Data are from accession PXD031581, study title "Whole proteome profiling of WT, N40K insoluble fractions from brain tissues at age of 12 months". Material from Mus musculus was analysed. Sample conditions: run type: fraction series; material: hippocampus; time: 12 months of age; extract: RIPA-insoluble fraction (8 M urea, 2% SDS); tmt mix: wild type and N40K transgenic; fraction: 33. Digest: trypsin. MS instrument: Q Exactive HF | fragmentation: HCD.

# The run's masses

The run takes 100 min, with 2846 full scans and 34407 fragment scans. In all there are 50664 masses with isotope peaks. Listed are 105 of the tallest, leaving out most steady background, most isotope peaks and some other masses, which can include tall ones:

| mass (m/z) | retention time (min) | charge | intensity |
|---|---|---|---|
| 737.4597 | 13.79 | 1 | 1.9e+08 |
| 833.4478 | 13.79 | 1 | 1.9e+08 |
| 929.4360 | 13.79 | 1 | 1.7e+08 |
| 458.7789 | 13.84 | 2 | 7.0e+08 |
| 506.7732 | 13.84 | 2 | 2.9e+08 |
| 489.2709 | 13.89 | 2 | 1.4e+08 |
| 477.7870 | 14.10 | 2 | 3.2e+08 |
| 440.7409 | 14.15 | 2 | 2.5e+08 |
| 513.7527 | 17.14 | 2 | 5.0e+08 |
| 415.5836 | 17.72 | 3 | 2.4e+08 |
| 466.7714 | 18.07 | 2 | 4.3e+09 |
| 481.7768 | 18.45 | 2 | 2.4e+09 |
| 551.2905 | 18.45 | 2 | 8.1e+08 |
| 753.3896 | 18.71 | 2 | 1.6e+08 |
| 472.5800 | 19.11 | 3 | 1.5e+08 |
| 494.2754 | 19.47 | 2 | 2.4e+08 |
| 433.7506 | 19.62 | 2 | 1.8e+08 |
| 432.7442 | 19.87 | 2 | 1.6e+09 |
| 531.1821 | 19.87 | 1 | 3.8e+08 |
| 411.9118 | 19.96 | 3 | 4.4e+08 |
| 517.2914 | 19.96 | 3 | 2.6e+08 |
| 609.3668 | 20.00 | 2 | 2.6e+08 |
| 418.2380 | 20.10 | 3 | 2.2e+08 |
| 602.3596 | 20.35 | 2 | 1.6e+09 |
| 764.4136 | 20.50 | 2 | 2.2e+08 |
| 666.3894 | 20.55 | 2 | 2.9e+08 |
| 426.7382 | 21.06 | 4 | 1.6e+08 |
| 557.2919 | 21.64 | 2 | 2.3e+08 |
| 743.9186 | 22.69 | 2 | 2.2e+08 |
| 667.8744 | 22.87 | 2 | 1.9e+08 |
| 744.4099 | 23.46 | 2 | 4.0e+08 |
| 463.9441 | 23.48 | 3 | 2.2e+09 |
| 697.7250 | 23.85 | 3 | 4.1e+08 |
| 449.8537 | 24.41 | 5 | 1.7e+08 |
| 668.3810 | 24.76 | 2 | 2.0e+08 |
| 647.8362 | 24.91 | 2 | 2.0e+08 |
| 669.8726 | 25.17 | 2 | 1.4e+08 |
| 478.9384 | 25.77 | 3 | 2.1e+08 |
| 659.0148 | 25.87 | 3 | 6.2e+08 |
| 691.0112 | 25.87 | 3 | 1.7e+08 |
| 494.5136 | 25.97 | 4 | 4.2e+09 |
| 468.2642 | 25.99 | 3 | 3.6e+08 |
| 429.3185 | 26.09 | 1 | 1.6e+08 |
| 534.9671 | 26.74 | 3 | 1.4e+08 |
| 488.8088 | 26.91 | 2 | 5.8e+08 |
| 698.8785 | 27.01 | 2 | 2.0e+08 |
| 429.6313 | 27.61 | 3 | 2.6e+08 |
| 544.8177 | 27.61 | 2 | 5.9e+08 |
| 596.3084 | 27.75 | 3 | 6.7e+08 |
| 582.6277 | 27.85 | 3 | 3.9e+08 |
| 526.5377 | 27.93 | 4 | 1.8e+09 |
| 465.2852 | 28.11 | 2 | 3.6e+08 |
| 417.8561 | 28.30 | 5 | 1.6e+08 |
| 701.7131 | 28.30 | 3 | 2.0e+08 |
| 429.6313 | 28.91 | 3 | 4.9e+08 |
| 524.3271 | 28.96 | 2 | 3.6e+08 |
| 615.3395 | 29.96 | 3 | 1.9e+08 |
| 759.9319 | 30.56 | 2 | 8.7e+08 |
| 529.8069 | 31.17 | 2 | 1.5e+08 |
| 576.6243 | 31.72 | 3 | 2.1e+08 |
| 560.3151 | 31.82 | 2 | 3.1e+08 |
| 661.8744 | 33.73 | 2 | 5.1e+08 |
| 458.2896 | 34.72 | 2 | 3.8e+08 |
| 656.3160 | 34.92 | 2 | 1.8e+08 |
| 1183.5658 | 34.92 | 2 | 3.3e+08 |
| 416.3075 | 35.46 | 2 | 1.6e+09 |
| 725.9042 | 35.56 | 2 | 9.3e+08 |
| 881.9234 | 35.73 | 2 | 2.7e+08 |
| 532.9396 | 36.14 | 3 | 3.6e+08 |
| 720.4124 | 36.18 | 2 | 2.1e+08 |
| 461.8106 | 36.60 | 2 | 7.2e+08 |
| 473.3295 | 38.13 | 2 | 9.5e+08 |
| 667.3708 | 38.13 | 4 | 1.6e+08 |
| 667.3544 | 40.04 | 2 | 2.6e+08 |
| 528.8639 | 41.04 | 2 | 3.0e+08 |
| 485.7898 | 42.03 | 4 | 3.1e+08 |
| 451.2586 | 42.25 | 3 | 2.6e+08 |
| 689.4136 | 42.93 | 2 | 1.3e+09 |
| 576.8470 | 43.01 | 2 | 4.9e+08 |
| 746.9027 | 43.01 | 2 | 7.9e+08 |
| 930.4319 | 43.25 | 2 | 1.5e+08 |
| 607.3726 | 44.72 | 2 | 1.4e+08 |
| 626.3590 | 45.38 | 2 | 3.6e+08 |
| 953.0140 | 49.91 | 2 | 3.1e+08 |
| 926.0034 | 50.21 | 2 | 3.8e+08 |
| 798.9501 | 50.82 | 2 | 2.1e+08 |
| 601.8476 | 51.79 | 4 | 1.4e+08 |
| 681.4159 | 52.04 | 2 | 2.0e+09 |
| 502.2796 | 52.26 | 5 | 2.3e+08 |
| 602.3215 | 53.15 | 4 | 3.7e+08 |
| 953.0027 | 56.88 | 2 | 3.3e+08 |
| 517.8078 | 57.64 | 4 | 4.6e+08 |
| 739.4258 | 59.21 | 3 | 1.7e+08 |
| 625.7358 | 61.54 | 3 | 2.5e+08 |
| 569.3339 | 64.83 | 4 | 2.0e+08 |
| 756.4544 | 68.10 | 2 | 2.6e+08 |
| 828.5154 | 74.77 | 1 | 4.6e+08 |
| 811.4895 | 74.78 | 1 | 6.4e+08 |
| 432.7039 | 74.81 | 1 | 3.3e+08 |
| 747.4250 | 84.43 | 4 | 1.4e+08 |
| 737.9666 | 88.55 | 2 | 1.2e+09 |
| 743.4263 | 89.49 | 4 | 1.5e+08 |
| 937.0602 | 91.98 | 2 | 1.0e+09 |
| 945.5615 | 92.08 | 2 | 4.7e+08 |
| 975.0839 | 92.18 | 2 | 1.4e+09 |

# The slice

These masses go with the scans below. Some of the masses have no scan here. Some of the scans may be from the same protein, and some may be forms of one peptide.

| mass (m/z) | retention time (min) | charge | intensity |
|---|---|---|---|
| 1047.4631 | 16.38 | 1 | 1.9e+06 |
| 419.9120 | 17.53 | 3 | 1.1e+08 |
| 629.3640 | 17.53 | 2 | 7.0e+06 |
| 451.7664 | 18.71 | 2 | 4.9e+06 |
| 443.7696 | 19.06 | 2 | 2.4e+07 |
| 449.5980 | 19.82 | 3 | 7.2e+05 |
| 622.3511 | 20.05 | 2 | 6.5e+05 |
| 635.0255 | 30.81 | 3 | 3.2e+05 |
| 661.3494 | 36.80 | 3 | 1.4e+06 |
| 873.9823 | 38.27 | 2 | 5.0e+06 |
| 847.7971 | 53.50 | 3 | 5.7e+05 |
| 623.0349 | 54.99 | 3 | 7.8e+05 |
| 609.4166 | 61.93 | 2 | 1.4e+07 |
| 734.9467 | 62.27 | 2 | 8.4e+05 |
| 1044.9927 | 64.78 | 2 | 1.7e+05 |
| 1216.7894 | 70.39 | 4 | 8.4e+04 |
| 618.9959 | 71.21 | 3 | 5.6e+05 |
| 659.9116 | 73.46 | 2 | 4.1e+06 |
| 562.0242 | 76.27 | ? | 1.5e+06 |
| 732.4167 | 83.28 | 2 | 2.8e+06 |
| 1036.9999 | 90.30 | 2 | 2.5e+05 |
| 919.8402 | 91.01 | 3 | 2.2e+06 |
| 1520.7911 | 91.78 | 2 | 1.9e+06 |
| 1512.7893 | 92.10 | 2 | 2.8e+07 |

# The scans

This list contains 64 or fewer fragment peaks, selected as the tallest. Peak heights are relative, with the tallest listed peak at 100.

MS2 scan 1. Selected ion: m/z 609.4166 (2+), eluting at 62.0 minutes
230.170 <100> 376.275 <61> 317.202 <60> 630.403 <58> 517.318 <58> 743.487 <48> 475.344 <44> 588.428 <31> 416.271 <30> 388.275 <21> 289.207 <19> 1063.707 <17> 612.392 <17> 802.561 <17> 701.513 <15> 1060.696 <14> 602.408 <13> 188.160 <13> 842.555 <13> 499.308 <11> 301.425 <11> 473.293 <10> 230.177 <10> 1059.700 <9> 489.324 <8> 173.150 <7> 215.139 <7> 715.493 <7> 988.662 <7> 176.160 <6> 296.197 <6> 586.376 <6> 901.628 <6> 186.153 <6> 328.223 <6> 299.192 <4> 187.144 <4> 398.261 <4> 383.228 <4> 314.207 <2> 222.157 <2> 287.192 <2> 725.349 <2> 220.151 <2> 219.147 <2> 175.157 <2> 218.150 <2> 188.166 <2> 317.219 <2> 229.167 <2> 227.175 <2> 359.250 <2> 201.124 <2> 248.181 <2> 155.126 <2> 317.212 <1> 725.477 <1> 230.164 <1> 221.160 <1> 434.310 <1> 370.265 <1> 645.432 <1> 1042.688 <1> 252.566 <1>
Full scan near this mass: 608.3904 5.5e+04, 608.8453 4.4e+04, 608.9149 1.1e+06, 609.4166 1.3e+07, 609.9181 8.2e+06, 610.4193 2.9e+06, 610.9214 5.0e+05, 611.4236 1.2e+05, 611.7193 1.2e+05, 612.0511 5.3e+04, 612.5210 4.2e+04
Fragment assignments: tag ion 230.170, y1 376.275, b1 317.202, b4 630.403, b3 517.318, b5 743.487, y2 475.344, y3 588.428, b2 416.271, a2 388.275, a1 289.207, b4-H2O 612.392, y5 802.561, y4 701.513, a4 602.408, b6 842.555, b3-H2O 499.308, a3 489.324, internal TL 215.139, a5 715.493, internal VTL-H2O 296.197, y6 901.628, internal TLL 328.223, internal TL-CO 187.144, b2-H2O 398.261, internal VTL 314.207, internal LL 227.175, y1-NH3 359.250, internal VT 201.124, b5-H2O 725.477
Leading candidate: (tmt)-SVTLLVK(tmt)
Chance of being right: 0.99
Source protein: T-complex protein 1 subunit zeta (Cct6a, P80317) (or a close relative)

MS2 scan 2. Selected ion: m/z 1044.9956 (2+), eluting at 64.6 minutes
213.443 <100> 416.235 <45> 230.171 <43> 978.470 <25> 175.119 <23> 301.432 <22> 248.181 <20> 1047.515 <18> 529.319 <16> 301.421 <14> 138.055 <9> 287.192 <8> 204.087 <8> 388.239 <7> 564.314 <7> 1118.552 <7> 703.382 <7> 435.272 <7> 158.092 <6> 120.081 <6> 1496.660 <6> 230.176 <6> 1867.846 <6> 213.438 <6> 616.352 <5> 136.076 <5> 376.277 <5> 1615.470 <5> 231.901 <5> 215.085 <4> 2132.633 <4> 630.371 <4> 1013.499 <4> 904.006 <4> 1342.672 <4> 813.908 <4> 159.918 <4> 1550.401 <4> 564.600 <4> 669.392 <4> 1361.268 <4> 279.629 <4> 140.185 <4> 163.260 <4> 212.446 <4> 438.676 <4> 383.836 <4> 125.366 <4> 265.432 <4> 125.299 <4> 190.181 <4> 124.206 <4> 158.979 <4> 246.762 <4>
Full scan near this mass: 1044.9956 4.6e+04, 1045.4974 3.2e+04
Fragment assignments: b2 416.235, tag ion 230.171, y8-CH4SO 978.470, y1 175.119, b8 1047.515, b3 529.319, b1 287.192, a2 388.239, y4 564.314, b9 1118.552, b5 703.382, y3 435.272, y1-NH3 158.092, immonium F 120.081, y13-CH4SO 1496.660, b4 616.352
Leading candidate: (tmt)-GEISSTQDAM(ox)MEEIFR
Chance of being right: 0.55
Other possibilities: (tmt)-GEISSTQDAMM(ox)EEIFR (0.40)
Source protein: Bleomycin hydrolase (Blmh, Q8R016)

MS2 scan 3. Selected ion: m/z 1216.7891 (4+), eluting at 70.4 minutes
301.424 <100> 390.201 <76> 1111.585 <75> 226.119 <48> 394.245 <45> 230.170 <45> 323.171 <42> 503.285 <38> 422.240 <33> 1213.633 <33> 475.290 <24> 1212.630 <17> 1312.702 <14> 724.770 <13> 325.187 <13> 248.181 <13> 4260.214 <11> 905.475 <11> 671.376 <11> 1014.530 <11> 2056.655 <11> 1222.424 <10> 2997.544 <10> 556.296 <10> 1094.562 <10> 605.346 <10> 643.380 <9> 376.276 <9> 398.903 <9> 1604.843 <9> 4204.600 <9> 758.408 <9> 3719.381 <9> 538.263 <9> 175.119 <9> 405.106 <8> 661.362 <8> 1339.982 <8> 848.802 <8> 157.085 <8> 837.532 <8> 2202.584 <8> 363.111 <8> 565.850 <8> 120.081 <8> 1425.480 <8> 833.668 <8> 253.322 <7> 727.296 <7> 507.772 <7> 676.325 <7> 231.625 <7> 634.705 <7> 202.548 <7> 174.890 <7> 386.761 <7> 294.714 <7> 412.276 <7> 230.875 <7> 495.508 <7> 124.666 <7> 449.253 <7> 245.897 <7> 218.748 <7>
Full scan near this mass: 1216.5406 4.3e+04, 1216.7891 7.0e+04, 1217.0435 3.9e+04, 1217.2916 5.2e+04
Fragment assignments: b1 390.201, y10 1111.585, tag ion 230.170, internal PPQ 323.171, b2 503.285, internal PPQV 422.240, a2 475.290, y11 1212.630, internal PQV 325.187, b6 905.475, b4 671.376, y9 1014.530, y10²⁺ 556.296, y10-NH3 1094.562, a4 643.380, b5 758.408, internal PPQQS 538.263, y1 175.119, internal C(cam)DE 405.106, y6 661.362, immonium F 120.081, y9²⁺ 507.772
Leading candidate: (tmt)-C(cam)IPASFHC(cam)DEESDC(cam)PDRSDEFGC(cam)MPPQVVTPPQQSIQASR
Chance of being right: 0.90
Source protein: Basement membrane-specific heparan sulfate proteoglycan core protein (Hspg2, E9PZ16)

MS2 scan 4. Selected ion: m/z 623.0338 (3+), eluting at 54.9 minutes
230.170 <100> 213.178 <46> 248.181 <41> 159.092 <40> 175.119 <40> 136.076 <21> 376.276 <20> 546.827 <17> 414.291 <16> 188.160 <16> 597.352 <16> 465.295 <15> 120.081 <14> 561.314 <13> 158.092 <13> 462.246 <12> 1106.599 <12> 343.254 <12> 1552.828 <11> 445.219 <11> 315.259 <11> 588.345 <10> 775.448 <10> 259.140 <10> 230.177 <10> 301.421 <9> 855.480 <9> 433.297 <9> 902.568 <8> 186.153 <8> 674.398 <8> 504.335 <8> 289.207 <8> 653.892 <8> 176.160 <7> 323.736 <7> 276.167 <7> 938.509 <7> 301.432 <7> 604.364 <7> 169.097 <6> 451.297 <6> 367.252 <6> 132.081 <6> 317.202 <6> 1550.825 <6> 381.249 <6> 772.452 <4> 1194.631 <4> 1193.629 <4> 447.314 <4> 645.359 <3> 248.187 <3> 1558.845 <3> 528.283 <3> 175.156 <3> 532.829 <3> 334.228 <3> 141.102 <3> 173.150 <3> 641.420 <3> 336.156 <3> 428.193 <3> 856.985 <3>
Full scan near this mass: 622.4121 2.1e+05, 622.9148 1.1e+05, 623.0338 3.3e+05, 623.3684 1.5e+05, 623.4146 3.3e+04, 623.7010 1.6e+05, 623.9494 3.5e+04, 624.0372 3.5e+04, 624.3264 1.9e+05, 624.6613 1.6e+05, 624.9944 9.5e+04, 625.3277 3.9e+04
Fragment assignments: tag ion 230.170, immonium W 159.092, y1 175.119, immonium Y 136.076, b6²⁺ 546.827, b7²⁺ 597.352, b5²⁺ 465.295, y4 561.314, y1-NH3 158.092, y3 462.246, y9 1106.599, y3-NH3 445.219, b7-H2O²⁺ 588.345, y6 775.448, y2-NH3 259.140, y5 674.398, a1 289.207, b8²⁺ 653.892, y2 276.167, y7 938.509, b1 317.202, b3²⁺ 381.249, y10 isotope 1194.631, y10 1193.629, internal PAYTLV 645.359, internal AYT 336.156
Leading candidate: (tmt)-SK(tmt)SPAYTLVWTR
Chance of being right: 0.99
Source protein: Basement membrane-specific heparan sulfate proteoglycan core protein (Hspg2, E9PZ16)

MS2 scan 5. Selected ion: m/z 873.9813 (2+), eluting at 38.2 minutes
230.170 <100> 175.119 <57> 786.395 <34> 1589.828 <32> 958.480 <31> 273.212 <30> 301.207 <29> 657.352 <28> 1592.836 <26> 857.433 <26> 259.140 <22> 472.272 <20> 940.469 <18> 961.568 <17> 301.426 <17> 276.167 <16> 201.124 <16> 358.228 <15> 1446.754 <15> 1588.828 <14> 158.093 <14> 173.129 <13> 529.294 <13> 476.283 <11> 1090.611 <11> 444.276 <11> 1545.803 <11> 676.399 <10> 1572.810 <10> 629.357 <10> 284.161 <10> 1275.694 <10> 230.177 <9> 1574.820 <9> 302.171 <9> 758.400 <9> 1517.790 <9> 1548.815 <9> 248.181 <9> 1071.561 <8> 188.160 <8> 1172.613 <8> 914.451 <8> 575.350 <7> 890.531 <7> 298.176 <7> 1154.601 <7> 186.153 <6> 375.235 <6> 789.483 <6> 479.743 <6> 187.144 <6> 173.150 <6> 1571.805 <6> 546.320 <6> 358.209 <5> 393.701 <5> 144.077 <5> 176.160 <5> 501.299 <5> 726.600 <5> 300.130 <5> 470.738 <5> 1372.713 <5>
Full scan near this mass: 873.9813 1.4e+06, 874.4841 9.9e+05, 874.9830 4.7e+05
Fragment assignments: tag ion 230.170, y1 175.119, b6 786.395, b8 958.480, a1 273.212, b1 301.207, b5 657.352, b7 857.433, y2-NH3 259.140, b3 472.272, b8-H2O 940.469, y9 961.568, y2 276.167, internal TV 201.124, b2 358.228, y14 1446.754, y1-NH3 158.093, internal TV-CO 173.129, b4 529.294, y4 476.283, y10 1090.611, a3 444.276, y6 676.399, a5 629.357, internal TVT-H2O 284.161, y12 1275.694, internal TVT 302.171, a6 758.400, b9 1071.561, b10 1172.613, y5 575.350, y8 890.531, b10-H2O 1154.601, y3 375.235, y7 789.483, y3-NH3 358.209, a4 501.299, internal NGQ 300.130
Leading candidate: (tmt)-AGNGQEATITVTVTR
Chance of being right: 0.99
Source protein: Basement membrane-specific heparan sulfate proteoglycan core protein (Hspg2, E9PZ16)

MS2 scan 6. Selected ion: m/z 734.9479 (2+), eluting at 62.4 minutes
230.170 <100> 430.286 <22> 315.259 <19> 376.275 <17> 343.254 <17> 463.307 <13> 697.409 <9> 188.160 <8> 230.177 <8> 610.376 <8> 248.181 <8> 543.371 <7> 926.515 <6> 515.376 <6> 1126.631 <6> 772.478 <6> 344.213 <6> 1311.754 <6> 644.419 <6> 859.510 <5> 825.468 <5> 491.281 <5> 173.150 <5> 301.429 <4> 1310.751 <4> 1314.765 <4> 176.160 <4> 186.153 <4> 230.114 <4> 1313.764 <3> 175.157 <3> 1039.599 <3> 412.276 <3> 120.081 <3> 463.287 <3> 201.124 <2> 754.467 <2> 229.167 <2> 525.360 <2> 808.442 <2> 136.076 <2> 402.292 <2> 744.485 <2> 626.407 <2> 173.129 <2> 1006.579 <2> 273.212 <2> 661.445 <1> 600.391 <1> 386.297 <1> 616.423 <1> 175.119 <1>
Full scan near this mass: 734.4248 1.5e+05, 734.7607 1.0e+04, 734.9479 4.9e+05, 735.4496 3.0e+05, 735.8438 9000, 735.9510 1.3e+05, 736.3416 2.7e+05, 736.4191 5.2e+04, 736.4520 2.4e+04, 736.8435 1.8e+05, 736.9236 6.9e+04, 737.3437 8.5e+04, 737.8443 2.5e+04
Fragment assignments: tag ion 230.170, b2 430.286, a1 315.259, y1 376.275, b1 343.254, y2 463.307, y4 697.409, y3 610.376, b3 543.371, y6 926.515, a3 515.376, y8 1126.631, b5 772.478, b4 644.419, b6 859.510, y5 825.468, internal TQ 230.114, y7 1039.599, b2-H2O 412.276, immonium F 120.081, internal SL 201.124, b5-H2O 754.467, b3-H2O 525.360, y5-NH3 808.442, a2 402.292, a5 744.485, b4-H2O 626.407, internal SL-CO 173.129, b7 1006.579, a4 616.423
Leading candidate: (tmt)-ISLTQSFSK(tmt)
Chance of being right: 0.90
Source protein: Disco-interacting protein 2 homolog A (Dip2a, Q8BWT5)

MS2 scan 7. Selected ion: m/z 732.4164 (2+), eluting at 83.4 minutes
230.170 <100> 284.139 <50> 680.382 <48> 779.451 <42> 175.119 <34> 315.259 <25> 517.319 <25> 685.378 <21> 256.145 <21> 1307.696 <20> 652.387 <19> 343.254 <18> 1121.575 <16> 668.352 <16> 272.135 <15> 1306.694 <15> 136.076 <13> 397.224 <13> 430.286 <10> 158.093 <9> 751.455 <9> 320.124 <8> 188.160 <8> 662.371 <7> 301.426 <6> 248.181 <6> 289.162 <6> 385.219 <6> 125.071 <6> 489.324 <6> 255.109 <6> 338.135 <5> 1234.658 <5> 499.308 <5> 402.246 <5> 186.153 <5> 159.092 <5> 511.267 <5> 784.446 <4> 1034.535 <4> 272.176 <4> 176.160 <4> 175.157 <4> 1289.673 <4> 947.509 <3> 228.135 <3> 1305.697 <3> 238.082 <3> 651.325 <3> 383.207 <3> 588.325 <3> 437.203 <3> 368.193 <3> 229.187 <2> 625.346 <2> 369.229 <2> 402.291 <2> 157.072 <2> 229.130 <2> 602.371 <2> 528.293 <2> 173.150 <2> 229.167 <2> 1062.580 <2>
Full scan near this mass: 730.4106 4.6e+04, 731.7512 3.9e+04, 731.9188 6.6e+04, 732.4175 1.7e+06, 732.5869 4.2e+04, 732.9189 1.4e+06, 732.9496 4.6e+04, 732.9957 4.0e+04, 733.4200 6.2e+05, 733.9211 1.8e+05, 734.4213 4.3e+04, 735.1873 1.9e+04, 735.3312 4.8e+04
Fragment assignments: tag ion 230.170, internal PW 284.139, b4 680.382, b5 779.451, y1 175.119, a1 315.259, b3 517.319, y5 685.378, internal PW-CO 256.145, a4 652.387, b1 343.254, y9 1121.575, y5-NH3 668.352, y2-NH3 272.135, immonium Y 136.076, internal PWI 397.224, b2 430.286, y1-NH3 158.093, a5 751.455, internal SSY-H2O 320.124, b4-H2O 662.371, y2 289.162, y3-NH3 385.219, a3 489.324, internal SSY 338.135, b3-H2O 499.308, y3 402.246, immonium W 159.092, internal PWIN 511.267, y6 784.446, y8 1034.535, y7 947.509, internal IN 228.135, internal VPW 383.207, y4 588.325, internal SSYV 437.203, a2 402.291, b7 1062.580
Leading candidate: (tmt)-ISSYVPWINR
Chance of being right: 0.99
Source protein: Mast cell protease 4 (Mcpt4, Q3UN88)

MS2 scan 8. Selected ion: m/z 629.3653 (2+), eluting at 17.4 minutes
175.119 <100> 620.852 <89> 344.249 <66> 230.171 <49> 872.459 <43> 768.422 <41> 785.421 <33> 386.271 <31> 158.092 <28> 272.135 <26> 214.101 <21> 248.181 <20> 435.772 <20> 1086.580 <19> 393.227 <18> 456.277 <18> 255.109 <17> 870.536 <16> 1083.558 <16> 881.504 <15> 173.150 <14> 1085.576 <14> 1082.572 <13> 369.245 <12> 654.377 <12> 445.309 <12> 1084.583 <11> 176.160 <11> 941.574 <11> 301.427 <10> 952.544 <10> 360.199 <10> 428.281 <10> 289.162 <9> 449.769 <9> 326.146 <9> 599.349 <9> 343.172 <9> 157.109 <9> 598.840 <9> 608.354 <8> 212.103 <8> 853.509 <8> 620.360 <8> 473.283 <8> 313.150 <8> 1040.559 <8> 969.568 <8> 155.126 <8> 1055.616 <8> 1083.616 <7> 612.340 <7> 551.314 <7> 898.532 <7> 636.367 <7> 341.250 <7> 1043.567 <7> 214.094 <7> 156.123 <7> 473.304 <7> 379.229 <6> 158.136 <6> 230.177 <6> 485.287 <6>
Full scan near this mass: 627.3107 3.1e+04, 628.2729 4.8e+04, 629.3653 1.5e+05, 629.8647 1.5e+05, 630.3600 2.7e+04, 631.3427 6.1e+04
Fragment assignments: y1 175.119, precursor-NH3²⁺ 620.852, tag ion 230.171, y8 872.459, b5-NH3 768.422, y7 785.421, b1 386.271, y1-NH3 158.092, y2-NH3 272.135, b5²⁺ 393.227, b2-NH3 456.277, a6 870.536, b6-NH3 881.504, b4-NH3 654.377, a2 445.309, a7 941.574, b7-NH3 952.544, y3 360.199, y2 289.162, b6²⁺ 449.769, y3-NH3 343.172, y1-H2O 157.109, precursor-H2O²⁺ 620.360, y4 473.283, internal PTN 313.150, b7 969.568, a8 1055.616, b8 1083.616, b6 898.532, b2 473.304, b7²⁺ 485.287
Leading candidate: (tmt)-RSPTNLANR
Chance of being right: 0.99
Source protein: Basement membrane-specific heparan sulfate proteoglycan core protein (Hspg2, E9PZ16)

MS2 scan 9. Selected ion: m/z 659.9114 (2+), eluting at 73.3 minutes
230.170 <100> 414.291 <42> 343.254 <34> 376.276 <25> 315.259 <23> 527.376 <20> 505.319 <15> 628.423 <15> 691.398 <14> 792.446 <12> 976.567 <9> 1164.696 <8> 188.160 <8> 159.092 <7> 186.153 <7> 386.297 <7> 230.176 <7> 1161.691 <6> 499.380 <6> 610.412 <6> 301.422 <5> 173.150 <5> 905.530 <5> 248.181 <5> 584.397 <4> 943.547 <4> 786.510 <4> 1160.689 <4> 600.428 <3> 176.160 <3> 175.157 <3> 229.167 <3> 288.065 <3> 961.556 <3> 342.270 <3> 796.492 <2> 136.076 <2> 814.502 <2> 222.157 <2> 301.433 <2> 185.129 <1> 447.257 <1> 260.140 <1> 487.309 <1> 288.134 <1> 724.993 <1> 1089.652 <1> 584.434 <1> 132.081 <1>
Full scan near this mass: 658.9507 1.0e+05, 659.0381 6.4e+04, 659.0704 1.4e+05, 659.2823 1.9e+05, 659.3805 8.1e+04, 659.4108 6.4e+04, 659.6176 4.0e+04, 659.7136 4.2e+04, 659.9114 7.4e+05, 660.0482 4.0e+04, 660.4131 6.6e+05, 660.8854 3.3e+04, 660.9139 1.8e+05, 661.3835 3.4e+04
Fragment assignments: tag ion 230.170, b2 414.291, b1 343.254, y1 376.276, a1 315.259, b3 527.376, y2 505.319, b4 628.423, y3 691.398, y4 792.446, y6 976.567, immonium W 159.092, a2 386.297, a3 499.380, b4-H2O 610.412, y5 905.530, b6 943.547, a5 786.510, a4 600.428, b5-H2O 796.492, b5 814.502, internal AL 185.129, internal TW-CO 260.140, y2-H2O 487.309, internal TW 288.134
Leading candidate: (tmt)-LALTWEK(tmt)
Chance of being right: 0.99
Source protein: Rap guanine nucleotide exchange factor 4 (Rapgef4, Q9EQZ6)

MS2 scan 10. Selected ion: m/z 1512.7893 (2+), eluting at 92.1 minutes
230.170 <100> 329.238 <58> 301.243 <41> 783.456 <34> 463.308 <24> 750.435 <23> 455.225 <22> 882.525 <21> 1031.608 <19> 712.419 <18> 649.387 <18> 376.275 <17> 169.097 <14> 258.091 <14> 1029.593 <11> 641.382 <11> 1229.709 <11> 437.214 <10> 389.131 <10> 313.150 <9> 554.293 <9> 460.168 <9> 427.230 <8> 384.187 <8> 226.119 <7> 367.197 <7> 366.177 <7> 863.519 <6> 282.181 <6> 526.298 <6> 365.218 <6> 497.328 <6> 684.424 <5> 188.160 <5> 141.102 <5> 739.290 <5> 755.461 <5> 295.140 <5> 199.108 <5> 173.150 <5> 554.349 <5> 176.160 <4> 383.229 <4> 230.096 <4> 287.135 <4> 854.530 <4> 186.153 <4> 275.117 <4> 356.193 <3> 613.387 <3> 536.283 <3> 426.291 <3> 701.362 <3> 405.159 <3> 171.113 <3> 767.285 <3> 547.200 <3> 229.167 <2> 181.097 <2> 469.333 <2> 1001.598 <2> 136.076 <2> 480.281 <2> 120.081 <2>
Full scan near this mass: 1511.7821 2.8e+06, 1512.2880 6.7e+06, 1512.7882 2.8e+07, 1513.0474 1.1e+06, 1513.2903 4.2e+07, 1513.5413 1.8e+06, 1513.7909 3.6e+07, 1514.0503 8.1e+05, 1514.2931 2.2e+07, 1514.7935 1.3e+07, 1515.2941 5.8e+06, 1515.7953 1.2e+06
Fragment assignments: tag ion 230.170, b1 329.238, a1 301.243, b7 783.456, y2 463.308, y4 750.435, internal PAGSAA 455.225, b8 882.525, y7 1031.608, b6 712.419, y3 649.387, y1 376.275, internal PA 169.097, internal PC(cam) 258.091, b9 1029.593, b5 641.382, y9 1229.709, internal PC(cam)M 389.131, internal PAGS 313.150, internal PC(cam)MA 460.168, internal PAGSA 384.187, internal PAG 226.119, internal PTPA 367.197, y5 863.519, internal PAI 282.181, b3 497.328, a6 684.424, internal PA-CO 141.102, a7 755.461, internal PT 199.108, b4 554.349, internal TPAI 383.229, internal PC(cam)-CO 230.096, internal AGSA 287.135, a8 854.530, a5 613.387, b2 426.291, internal FPC(cam) 405.159, internal AV 171.113, internal PC(cam)MAS 547.200, internal PT-H2O 181.097, a3 469.333, a9 1001.598, immonium Y 136.076, internal PTPAI 480.281, immonium F 120.081
Leading candidate: (tmt)-VPAGSAAVFPC(cam)MASGYPTPAITWSK(tmt)
Chance of being right: 0.99
Source protein: Basement membrane-specific heparan sulfate proteoglycan core protein (Hspg2, E9PZ16)

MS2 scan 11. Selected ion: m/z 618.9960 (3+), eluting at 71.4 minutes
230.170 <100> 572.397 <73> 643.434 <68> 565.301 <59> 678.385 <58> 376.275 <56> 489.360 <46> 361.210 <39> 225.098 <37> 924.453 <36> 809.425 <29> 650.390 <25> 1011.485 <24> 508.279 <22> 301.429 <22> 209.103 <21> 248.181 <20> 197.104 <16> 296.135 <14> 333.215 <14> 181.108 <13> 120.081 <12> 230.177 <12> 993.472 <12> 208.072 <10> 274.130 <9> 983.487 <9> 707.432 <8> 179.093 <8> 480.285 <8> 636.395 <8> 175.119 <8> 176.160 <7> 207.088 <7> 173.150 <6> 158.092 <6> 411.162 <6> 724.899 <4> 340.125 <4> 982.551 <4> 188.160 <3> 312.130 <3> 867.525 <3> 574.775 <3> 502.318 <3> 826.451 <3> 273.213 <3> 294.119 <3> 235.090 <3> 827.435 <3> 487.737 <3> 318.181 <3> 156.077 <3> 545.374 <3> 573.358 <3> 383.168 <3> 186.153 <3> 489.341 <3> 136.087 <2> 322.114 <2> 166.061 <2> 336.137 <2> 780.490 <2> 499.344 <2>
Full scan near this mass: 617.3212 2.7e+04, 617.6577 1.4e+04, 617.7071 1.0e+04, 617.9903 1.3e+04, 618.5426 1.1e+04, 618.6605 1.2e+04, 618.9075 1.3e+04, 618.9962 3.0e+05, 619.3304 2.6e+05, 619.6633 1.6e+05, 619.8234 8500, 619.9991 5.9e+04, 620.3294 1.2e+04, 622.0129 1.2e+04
Fragment assignments: tag ion 230.170, y3-CH4SO 572.397, y4-CH4SO 643.434, b3 565.301, b4 678.385, y1 376.275, y2 489.360, b1 361.210, internal SH 225.098, b6 924.453, b5 809.425, a4 650.390, b7 1011.485, b2 508.279, internal HA 209.103, internal SH-CO 197.104, internal SHA 296.135, a1 333.215, internal HA-CO 181.108, immonium F 120.081, b7-H2O 993.472, a7 983.487, y4 707.432, a2 480.285, y3 636.395, internal SH-H2O 207.088, internal N(deam)SHA 411.162, internal N(deam)SH 340.125, y7-CH4SO 982.551, y6-CH4SO 867.525, b8²⁺ 574.775, internal FGL 318.181, internal N(deam)SH-H2O 322.114, y5-CH4SO 780.490
Leading candidate: (tmt)-MFGLMN(deam)SHAM(ox)LK(tmt)
Chance of being right: 0.99
Source protein: Basement membrane-specific heparan sulfate proteoglycan core protein (Hspg2, E9PZ16)

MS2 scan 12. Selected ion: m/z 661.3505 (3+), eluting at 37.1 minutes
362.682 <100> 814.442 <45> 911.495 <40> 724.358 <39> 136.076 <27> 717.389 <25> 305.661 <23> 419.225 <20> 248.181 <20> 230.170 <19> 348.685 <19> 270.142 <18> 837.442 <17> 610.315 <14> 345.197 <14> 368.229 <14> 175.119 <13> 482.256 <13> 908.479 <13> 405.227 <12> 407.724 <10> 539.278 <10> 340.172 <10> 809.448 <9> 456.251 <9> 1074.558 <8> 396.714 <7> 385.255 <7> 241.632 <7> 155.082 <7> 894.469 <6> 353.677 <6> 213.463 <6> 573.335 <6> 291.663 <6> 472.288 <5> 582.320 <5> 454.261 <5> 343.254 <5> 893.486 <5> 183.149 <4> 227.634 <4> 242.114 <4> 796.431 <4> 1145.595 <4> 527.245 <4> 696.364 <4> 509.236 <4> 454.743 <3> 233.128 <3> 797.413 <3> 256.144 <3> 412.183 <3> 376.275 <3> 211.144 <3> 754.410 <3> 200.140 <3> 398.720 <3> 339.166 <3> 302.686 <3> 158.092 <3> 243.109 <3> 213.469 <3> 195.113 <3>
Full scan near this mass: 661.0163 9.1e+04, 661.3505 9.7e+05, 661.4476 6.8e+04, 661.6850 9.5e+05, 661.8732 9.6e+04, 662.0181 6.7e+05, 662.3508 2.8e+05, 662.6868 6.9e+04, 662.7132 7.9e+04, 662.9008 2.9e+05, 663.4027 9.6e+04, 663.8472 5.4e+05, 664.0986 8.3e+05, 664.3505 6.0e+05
Fragment assignments: b5²⁺ 362.682, y8 814.442, y9 911.495, b5 724.358, immonium Y 136.076, y7 717.389, b4²⁺ 305.661, b6²⁺ 419.225, tag ion 230.170, b3²⁺ 270.142, b6 837.442, b4 610.315, b1 345.197, y3-NH3 368.229, y1 175.119, b2 482.256, b7 908.479, y8²⁺ 407.724, b3 539.278, a6 809.448, y9²⁺ 456.251, y10 1074.558, y3 385.255, b2²⁺ 241.632, internal PG 155.082, y9-NH3 894.469, b5-H2O²⁺ 353.677, y5 573.335, y4 472.288, a4 582.320, a2 454.261, y9-H2O 893.486, internal PI-CO 183.149, internal PGS 242.114, y8-H2O 796.431, y11 1145.595, internal PPGSTS 527.245, a5 696.364, b7²⁺ 454.743, y8-NH3 797.413, internal PI 211.144, y8-H2O²⁺ 398.720, internal PPGS 339.166, y1-NH3 158.092, internal GAN 243.109, internal PP 195.113
Leading candidate: (tmt)-N(deam)HGANLAYPPGSTSPIR
Chance of being right: 0.99
Source protein: Basement membrane-specific heparan sulfate proteoglycan core protein (Hspg2, E9PZ16)

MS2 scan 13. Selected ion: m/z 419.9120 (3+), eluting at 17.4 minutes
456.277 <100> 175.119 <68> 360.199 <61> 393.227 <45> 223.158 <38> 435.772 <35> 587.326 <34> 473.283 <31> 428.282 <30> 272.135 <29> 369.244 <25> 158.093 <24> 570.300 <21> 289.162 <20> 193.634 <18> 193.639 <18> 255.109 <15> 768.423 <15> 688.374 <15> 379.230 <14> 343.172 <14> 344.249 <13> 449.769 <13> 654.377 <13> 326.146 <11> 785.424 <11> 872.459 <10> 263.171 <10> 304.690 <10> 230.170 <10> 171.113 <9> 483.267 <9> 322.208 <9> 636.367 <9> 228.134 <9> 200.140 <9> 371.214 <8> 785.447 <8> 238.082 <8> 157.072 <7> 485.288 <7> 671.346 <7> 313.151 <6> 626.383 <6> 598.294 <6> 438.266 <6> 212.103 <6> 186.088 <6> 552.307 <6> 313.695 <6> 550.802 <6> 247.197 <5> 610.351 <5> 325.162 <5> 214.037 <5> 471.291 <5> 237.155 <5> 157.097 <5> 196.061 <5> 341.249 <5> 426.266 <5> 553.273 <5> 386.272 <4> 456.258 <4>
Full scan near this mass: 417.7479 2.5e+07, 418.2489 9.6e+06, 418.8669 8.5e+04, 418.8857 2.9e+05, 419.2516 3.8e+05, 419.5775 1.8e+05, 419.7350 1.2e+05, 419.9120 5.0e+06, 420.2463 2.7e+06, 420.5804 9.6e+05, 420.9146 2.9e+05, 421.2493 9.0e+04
The same neutral mass as scan 8, in a different charge state and at about the same time. Shared peaks include scan 8's b6²⁺, b7²⁺, y1, y2, y3, y4, y7 and y8.
Fragment assignments: b2-NH3 456.277, y1 175.119, y3 360.199, b5²⁺ 393.227, y5 587.326, y4 473.283, y2-NH3 272.135, y1-NH3 158.093, y5-NH3 570.300, y2 289.162, b1²⁺ 193.639, b5-NH3 768.423, y6 688.374, y3-NH3 343.172, b6²⁺ 449.769, b4-NH3 654.377, y7 785.424, y8 872.459, tag ion 230.170, internal NL 228.134, internal NL-CO 200.140, b5 785.447, b7²⁺ 485.288, y6-NH3 671.346, internal PTN 313.151, internal AN 186.088, b2²⁺ 237.155, b1 386.272, y4-NH3 456.258
Leading candidate: (tmt)-RSPTNLANR
Chance of being right: 0.99
Source protein: Basement membrane-specific heparan sulfate proteoglycan core protein (Hspg2, E9PZ16)

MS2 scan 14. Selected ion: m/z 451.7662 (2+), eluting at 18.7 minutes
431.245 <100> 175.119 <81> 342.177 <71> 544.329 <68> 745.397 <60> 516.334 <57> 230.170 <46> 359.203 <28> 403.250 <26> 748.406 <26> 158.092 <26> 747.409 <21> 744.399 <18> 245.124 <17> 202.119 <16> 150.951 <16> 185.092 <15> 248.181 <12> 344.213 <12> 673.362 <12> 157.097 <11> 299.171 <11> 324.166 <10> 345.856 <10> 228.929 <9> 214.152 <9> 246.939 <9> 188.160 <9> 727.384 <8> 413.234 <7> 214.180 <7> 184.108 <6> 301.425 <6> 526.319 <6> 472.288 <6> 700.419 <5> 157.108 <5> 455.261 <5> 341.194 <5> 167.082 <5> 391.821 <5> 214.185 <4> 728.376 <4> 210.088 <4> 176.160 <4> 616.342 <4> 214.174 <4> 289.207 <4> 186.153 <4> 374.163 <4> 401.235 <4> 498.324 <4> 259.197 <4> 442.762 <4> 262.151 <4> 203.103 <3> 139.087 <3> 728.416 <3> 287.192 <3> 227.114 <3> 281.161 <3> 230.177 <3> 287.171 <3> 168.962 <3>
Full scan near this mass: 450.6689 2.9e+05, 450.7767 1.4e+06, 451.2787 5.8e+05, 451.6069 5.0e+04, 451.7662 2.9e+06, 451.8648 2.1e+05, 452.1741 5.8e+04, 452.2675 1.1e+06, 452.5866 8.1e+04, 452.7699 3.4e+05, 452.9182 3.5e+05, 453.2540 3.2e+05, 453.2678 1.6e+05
Fragment assignments: b3 431.245, y1 175.119, y3-NH3 342.177, b4 544.329, a4 516.334, tag ion 230.170, y3 359.203, a3 403.250, y1-NH3 158.092, y2-NH3 245.124, internal PS 185.092, b2 344.213, internal PS-CO 157.097, b3-H2O 413.234, b4-H2O 526.319, y4 472.288, a6 700.419, y1-H2O 157.108, y4-NH3 455.261, y3-H2O 341.194, internal PS-H2O 167.082, y6 616.342, a1 259.197, precursor-H2O²⁺ 442.762, y2 262.151, b6 728.416, b1 287.192
Leading candidate: (tmt)-GGSLPSR
Chance of being right: 0.99
Source protein: Basement membrane-specific heparan sulfate proteoglycan core protein (Hspg2, E9PZ16)

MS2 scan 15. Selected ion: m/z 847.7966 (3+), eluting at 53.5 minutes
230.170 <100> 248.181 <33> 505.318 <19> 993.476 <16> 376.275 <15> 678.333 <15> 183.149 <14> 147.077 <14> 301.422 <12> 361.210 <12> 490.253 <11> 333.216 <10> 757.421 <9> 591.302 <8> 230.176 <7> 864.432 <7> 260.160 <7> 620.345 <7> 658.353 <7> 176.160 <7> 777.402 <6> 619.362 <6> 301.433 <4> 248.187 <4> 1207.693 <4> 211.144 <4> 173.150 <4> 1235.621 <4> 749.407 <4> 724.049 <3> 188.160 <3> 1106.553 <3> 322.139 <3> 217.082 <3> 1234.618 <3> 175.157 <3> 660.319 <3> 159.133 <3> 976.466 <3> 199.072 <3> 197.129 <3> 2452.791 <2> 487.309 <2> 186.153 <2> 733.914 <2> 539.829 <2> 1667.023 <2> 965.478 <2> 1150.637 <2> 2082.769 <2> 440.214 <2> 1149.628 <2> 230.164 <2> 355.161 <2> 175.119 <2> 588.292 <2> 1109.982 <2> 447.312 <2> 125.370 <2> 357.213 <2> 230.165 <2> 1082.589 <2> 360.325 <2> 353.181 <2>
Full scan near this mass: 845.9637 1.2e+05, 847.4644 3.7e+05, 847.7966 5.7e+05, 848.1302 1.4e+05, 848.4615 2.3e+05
Fragment assignments: tag ion 230.170, y2 505.318, b7 993.476, y1 376.275, b4 678.333, b1 361.210, b2 490.253, a1 333.216, b3 591.302, b6 864.432, y3 620.345, b5 777.402, y6 1207.693, b9 isotope 1235.621, a5 749.407, b8 1106.553, b9 1234.618, b4-H2O 660.319, y2-H2O 487.309, y5²⁺ 539.829, a7 965.478
Leading candidate: (tmt)-METSVSEIQVETK(tmt)DEK(tmt) isolated at M+1
Chance of being right: 0.98
Source protein: A-kinase anchor protein 5 (Akap5, D3YVF0)

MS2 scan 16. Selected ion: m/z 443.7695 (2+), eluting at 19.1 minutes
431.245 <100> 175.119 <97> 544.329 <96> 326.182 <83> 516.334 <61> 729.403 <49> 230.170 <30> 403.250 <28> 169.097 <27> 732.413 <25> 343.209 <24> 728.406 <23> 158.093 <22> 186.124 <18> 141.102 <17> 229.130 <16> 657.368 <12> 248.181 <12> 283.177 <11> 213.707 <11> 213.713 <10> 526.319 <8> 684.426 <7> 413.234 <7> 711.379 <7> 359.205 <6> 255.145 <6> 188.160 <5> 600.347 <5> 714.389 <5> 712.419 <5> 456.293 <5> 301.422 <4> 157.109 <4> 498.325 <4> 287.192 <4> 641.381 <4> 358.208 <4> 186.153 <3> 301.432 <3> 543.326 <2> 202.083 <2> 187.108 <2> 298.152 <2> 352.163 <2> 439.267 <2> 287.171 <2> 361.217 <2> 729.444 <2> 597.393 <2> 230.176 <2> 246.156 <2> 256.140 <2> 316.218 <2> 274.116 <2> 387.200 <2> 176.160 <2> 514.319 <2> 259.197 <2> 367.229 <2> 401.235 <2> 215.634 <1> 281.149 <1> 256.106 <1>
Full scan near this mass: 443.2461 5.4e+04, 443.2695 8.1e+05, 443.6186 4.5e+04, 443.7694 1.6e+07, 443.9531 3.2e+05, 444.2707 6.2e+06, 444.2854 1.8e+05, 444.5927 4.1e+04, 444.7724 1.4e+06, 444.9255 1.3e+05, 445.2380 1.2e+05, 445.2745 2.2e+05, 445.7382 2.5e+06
Fragment assignments: b3 431.245, y1 175.119, b4 544.329, y3-NH3 326.182, a4 516.334, tag ion 230.170, a3 403.250, internal PA 169.097, y3 343.209, y1-NH3 158.093, internal PA-CO 141.102, y2-NH3 229.130, b4-H2O 526.319, a6 684.426, b3-H2O 413.234, y6 600.347, b6 712.419, y4 456.293, y1-H2O 157.109, b1 287.192, b5 641.381, y5 543.326, y4-NH3 439.267, y2 246.156, a2 316.218, a1 259.197
Leading candidate: (tmt)-GGSLPAR
Chance of being right: 0.99
Source protein: Basement membrane-specific heparan sulfate proteoglycan core protein (Hspg2, E9PZ16)

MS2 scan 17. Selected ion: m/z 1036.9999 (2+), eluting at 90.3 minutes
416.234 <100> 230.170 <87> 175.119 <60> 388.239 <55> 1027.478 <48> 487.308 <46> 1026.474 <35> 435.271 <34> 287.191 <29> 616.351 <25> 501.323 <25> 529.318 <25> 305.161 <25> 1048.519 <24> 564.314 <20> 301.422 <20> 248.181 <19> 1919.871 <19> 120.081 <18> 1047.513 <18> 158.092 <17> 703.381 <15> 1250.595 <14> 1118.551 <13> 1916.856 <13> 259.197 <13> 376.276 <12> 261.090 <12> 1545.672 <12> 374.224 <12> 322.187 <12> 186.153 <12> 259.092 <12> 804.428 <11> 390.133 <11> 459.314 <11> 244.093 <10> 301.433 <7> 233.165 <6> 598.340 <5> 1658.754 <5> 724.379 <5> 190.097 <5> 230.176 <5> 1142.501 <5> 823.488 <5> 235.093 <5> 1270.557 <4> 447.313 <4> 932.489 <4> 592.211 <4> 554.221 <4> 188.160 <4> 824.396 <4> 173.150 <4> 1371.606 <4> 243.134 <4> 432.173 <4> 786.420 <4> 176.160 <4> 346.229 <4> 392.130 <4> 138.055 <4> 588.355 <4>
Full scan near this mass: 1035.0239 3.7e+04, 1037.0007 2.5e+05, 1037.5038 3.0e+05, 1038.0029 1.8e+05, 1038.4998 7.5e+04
Fragment assignments: b2 416.234, tag ion 230.170, y1 175.119, a2 388.239, y8 1026.474, y3 435.271, b1 287.191, b4 616.351, a3 501.323, b3 529.318, y2-NH3 305.161, b8 isotope 1048.519, y4 564.314, immonium F 120.081, b8 1047.513, y1-NH3 158.092, b5 703.381, b9 1118.551, a1 259.197, internal ME 261.090, y2 322.187, internal EE 259.092, b6 804.428, internal MEE 390.133, internal QD 244.093, b4-H2O 598.340, b7 932.489, y6 824.396, internal EI 243.134, internal STQD 432.173, b6-H2O 786.420, internal MME 392.130, a4 588.355
Leading candidate: (tmt)-GEISSTQDAMMEEIFR
Chance of being right: 0.99
Source protein: Bleomycin hydrolase (Blmh, Q8R016)

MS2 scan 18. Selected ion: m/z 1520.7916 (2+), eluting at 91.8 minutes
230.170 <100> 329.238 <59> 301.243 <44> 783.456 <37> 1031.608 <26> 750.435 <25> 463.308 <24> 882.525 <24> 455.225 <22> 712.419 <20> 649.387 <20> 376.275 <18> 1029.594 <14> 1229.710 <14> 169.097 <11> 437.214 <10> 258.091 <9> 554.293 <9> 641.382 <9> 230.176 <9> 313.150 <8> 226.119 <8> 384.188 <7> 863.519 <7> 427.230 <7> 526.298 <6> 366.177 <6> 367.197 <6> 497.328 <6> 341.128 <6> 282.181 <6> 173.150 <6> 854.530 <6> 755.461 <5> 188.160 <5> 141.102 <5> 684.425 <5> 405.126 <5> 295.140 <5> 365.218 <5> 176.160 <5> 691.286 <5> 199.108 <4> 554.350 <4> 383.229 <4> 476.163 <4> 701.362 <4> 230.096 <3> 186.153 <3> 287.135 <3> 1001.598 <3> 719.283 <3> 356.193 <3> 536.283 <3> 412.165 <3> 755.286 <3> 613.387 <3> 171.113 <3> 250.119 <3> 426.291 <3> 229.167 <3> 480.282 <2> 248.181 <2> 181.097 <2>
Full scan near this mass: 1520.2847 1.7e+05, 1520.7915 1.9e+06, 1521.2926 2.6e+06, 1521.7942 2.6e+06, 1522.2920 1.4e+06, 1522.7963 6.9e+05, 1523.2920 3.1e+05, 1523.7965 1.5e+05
Against scan 10, the neutral mass is about 16.00 Da heavier. The peaks in common include scan 10's b9, y1, y2, y3, y4, y5, y7 and y9.
Fragment assignments: tag ion 230.170, b1 329.238, a1 301.243, b7 783.456, y7 1031.608, y4 750.435, y2 463.308, b8 882.525, internal PAGSAA 455.225, b6 712.419, y3 649.387, y1 376.275, b9 1029.594, y9 1229.710, internal PA 169.097, internal PC(cam) 258.091, b5 641.382, internal PAGS 313.150, internal PAG 226.119, internal PAGSA 384.188, y5 863.519, internal PTPA 367.197, b3 497.328, internal PAI 282.181, a8 854.530, a7 755.461, internal PA-CO 141.102, a6 684.425, internal PC(cam)M(ox) 405.126, internal PT 199.108, b4 554.350, internal TPAI 383.229, internal PC(cam)M(ox)A 476.163, internal PC(cam)-CO 230.096, internal AGSA 287.135, a9 1001.598, a5 613.387, internal AV 171.113, b2 426.291, internal PTPAI 480.282, internal PT-H2O 181.097
Leading candidate: (tmt)-VPAGSAAVFPC(cam)M(ox)ASGYPTPAITWSK(tmt)
Chance of being right: 0.99
Source protein: Basement membrane-specific heparan sulfate proteoglycan core protein (Hspg2, E9PZ16)

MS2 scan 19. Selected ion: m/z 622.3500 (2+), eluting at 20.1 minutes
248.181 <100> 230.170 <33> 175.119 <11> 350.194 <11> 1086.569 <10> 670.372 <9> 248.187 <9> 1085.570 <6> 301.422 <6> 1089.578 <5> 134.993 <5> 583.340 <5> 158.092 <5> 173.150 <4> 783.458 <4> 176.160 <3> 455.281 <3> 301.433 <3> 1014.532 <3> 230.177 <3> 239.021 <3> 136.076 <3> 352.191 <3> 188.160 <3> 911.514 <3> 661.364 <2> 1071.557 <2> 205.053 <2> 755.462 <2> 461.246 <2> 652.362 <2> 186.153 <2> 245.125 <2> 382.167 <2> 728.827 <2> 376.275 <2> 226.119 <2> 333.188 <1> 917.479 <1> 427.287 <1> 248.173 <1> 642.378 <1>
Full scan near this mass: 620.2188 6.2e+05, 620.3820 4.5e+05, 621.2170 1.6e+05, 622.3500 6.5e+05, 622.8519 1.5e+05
Fragment assignments: tag ion 230.170, y1 175.119, b4 670.372, b3 583.340, y1-NH3 158.092, b5 783.458, b2 455.281, b6 911.514, y6 661.364, a5 755.462, y4 461.246, b4-H2O 652.362, y2-NH3 245.125, y3 333.188, y8 917.479, a2 427.287, a4 642.378
Leading candidate: (tmt)-PQQSIQASR
Chance of being right: 0.99
Source protein: Basement membrane-specific heparan sulfate proteoglycan core protein (Hspg2, E9PZ16)

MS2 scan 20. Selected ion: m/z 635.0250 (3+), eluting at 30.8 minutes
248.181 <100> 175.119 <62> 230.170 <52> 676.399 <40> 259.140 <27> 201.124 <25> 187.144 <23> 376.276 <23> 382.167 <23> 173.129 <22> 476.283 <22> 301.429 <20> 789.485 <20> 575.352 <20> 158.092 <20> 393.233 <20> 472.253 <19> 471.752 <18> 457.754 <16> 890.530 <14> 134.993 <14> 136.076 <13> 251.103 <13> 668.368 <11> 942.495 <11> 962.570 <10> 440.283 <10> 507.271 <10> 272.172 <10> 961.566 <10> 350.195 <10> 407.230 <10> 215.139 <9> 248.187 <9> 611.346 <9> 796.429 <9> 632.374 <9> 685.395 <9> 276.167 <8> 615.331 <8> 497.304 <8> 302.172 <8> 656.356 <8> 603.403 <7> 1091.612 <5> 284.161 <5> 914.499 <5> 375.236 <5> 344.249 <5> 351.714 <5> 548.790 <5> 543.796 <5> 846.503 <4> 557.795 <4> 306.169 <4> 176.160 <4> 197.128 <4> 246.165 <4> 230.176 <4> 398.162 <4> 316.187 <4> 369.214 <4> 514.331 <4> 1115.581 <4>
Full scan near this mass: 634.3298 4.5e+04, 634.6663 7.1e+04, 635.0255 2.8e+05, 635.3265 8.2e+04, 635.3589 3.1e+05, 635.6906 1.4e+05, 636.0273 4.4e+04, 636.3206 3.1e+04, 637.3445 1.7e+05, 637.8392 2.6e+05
Against scan 5, this peptide measures about 156.11 Da heavier. The peaks in common include scan 5's y2, y3, y4, y5, y6, y7, y8 and y9. Moved by the same mass: scan 5's b2 to 514.331 (b3 here), b4 to 685.395 (b5 here), b6 to 942.495 (b7 here).
Fragment assignments: y1 175.119, tag ion 230.170, y6 676.399, y2-NH3 259.140, internal TV 201.124, internal TI-CO 187.144, internal TV-CO 173.129, y4 476.283, y7 789.485, y5 575.352, y1-NH3 158.092, b7²⁺ isotope 472.253, b7²⁺ 471.752, y8 890.530, b5-NH3 668.368, b7 942.495, y9 isotope 962.570, b2-NH3 440.283, b8²⁺ 507.271, y9 961.566, b6²⁺ 407.230, internal TI 215.139, b4-NH3 611.346, b6-NH3 796.429, b5 685.395, y2 276.167, b3-NH3 497.304, internal TVT 302.172, internal TVT-H2O 284.161, a7 914.499, y3 375.236, b9-H2O²⁺ 548.790, b9²⁺ 557.795, internal TI-H2O 197.128, internal TIT 316.187, b3 514.331
Leading candidate: (tmt)-RAGNGQEATITVTVTR
Chance of being right: 0.99
Source protein: Basement membrane-specific heparan sulfate proteoglycan core protein (Hspg2, E9PZ16)

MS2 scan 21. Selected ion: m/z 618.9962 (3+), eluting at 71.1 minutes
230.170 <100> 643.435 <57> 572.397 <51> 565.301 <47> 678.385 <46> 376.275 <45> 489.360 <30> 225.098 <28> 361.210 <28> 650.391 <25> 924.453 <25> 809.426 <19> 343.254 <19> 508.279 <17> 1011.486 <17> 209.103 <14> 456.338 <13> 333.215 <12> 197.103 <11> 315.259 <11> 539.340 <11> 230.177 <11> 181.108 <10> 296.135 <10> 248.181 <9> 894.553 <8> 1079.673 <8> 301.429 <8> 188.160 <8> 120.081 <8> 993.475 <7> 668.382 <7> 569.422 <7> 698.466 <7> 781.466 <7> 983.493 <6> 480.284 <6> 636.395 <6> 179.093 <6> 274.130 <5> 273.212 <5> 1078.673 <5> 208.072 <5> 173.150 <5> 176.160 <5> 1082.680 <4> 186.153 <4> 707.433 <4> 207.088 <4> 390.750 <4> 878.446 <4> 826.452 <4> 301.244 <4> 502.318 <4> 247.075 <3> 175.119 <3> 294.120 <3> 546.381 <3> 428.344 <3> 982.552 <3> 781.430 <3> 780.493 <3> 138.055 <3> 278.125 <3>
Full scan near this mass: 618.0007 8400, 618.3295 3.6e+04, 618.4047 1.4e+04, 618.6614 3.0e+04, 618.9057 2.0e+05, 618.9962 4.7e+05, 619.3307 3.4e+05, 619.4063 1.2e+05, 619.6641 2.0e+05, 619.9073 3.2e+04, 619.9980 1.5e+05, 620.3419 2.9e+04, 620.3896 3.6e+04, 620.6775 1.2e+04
The same precursor as scan 11 and at about the same time. The peaks in common include scan 11's b4, b5, b6, b7, y1, y2, y3 and y4.
Fragment assignments: tag ion 230.170, y4-CH4SO 643.435, y3-CH4SO 572.397, b3 565.301, b4 678.385, y1 376.275, y2 489.360, b1 361.210, a4 650.391, b6 924.453, b5 809.426, b2 508.279, b7 1011.486, a1 333.215, internal SHA 296.135, immonium F 120.081, b7-H2O 993.475, a7 983.493, a2 480.284, y3 636.395, y4 707.433, y7-CH4SO 982.552, a5 781.430, y5-CH4SO 780.493, internal SHA-H2O 278.125
Leading candidate: (tmt)-MFGLMN(deam)SHAM(ox)LK(tmt)
Chance of being right: 0.99
Source protein: Basement membrane-specific heparan sulfate proteoglycan core protein (Hspg2, E9PZ16)

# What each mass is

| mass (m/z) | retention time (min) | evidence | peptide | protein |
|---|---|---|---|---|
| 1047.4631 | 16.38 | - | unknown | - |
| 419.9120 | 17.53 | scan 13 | (tmt)-RSPTNLANR | Hspg2 |
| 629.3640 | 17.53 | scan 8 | (tmt)-RSPTNLANR | Hspg2 |
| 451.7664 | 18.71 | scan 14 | (tmt)-GGSLPSR | Hspg2 |
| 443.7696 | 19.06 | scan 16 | (tmt)-GGSLPAR | Hspg2 |
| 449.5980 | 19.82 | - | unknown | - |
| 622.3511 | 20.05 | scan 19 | (tmt)-PQQSIQASR | Hspg2 |
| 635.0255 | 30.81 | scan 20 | (tmt)-RAGNGQEATITVTVTR | Hspg2 |
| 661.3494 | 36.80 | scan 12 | (tmt)-N(deam)HGANLAYPPGSTSPIR | Hspg2 |
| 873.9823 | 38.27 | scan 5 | (tmt)-AGNGQEATITVTVTR | Hspg2 |
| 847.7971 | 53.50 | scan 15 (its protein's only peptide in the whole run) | (tmt)-METSVSEIQVETK(tmt)DEK(tmt) isolated at M+1 | Akap5 (rests on one peptide) |
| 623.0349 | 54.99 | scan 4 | (tmt)-SK(tmt)SPAYTLVWTR | Hspg2 |
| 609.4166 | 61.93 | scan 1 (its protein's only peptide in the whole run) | (tmt)-SVTLLVK(tmt) | Cct6a (or a close relative) (rests on one peptide) |
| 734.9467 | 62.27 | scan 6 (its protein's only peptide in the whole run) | (tmt)-ISLTQSFSK(tmt) | Dip2a (rests on one peptide) |
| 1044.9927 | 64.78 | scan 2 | (tmt)-GEISSTQDAM(ox)MEEIFR (site uncertain) | Blmh |
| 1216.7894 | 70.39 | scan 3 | (tmt)-C(cam)IPASFHC(cam)DEESDC(cam)PDRSDEFGC(cam)MPPQVVTPPQQSIQASR | Hspg2 |
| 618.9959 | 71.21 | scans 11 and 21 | (tmt)-MFGLMN(deam)SHAM(ox)LK(tmt) | Hspg2 |
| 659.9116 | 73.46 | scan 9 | (tmt)-LALTWEK(tmt) | Rapgef4 |
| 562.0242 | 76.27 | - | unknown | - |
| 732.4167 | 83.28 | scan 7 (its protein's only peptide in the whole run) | (tmt)-ISSYVPWINR | Mcpt4 (rests on one peptide) |
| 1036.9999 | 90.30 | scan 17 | (tmt)-GEISSTQDAMMEEIFR | Blmh |
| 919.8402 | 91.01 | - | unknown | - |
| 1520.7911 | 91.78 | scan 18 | (tmt)-VPAGSAAVFPC(cam)M(ox)ASGYPTPAITWSK(tmt) | Hspg2 |
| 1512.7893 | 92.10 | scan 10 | (tmt)-VPAGSAAVFPC(cam)MASGYPTPAITWSK(tmt) | Hspg2 |

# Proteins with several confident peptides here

- Scans 3, 4, 5, 8, 10, 11, 12, 13, 14, 16, 18, 19, 20 and 21: 11 peptides of Basement membrane-specific heparan sulfate proteoglycan core protein (Hspg2, E9PZ16). These scans cover residues 381-420, 1796-1807, 2186-2192, 2312-2344, 2569-2575, 3156-3167, 3582-3606 and 3704-3712 of its 4383 residues.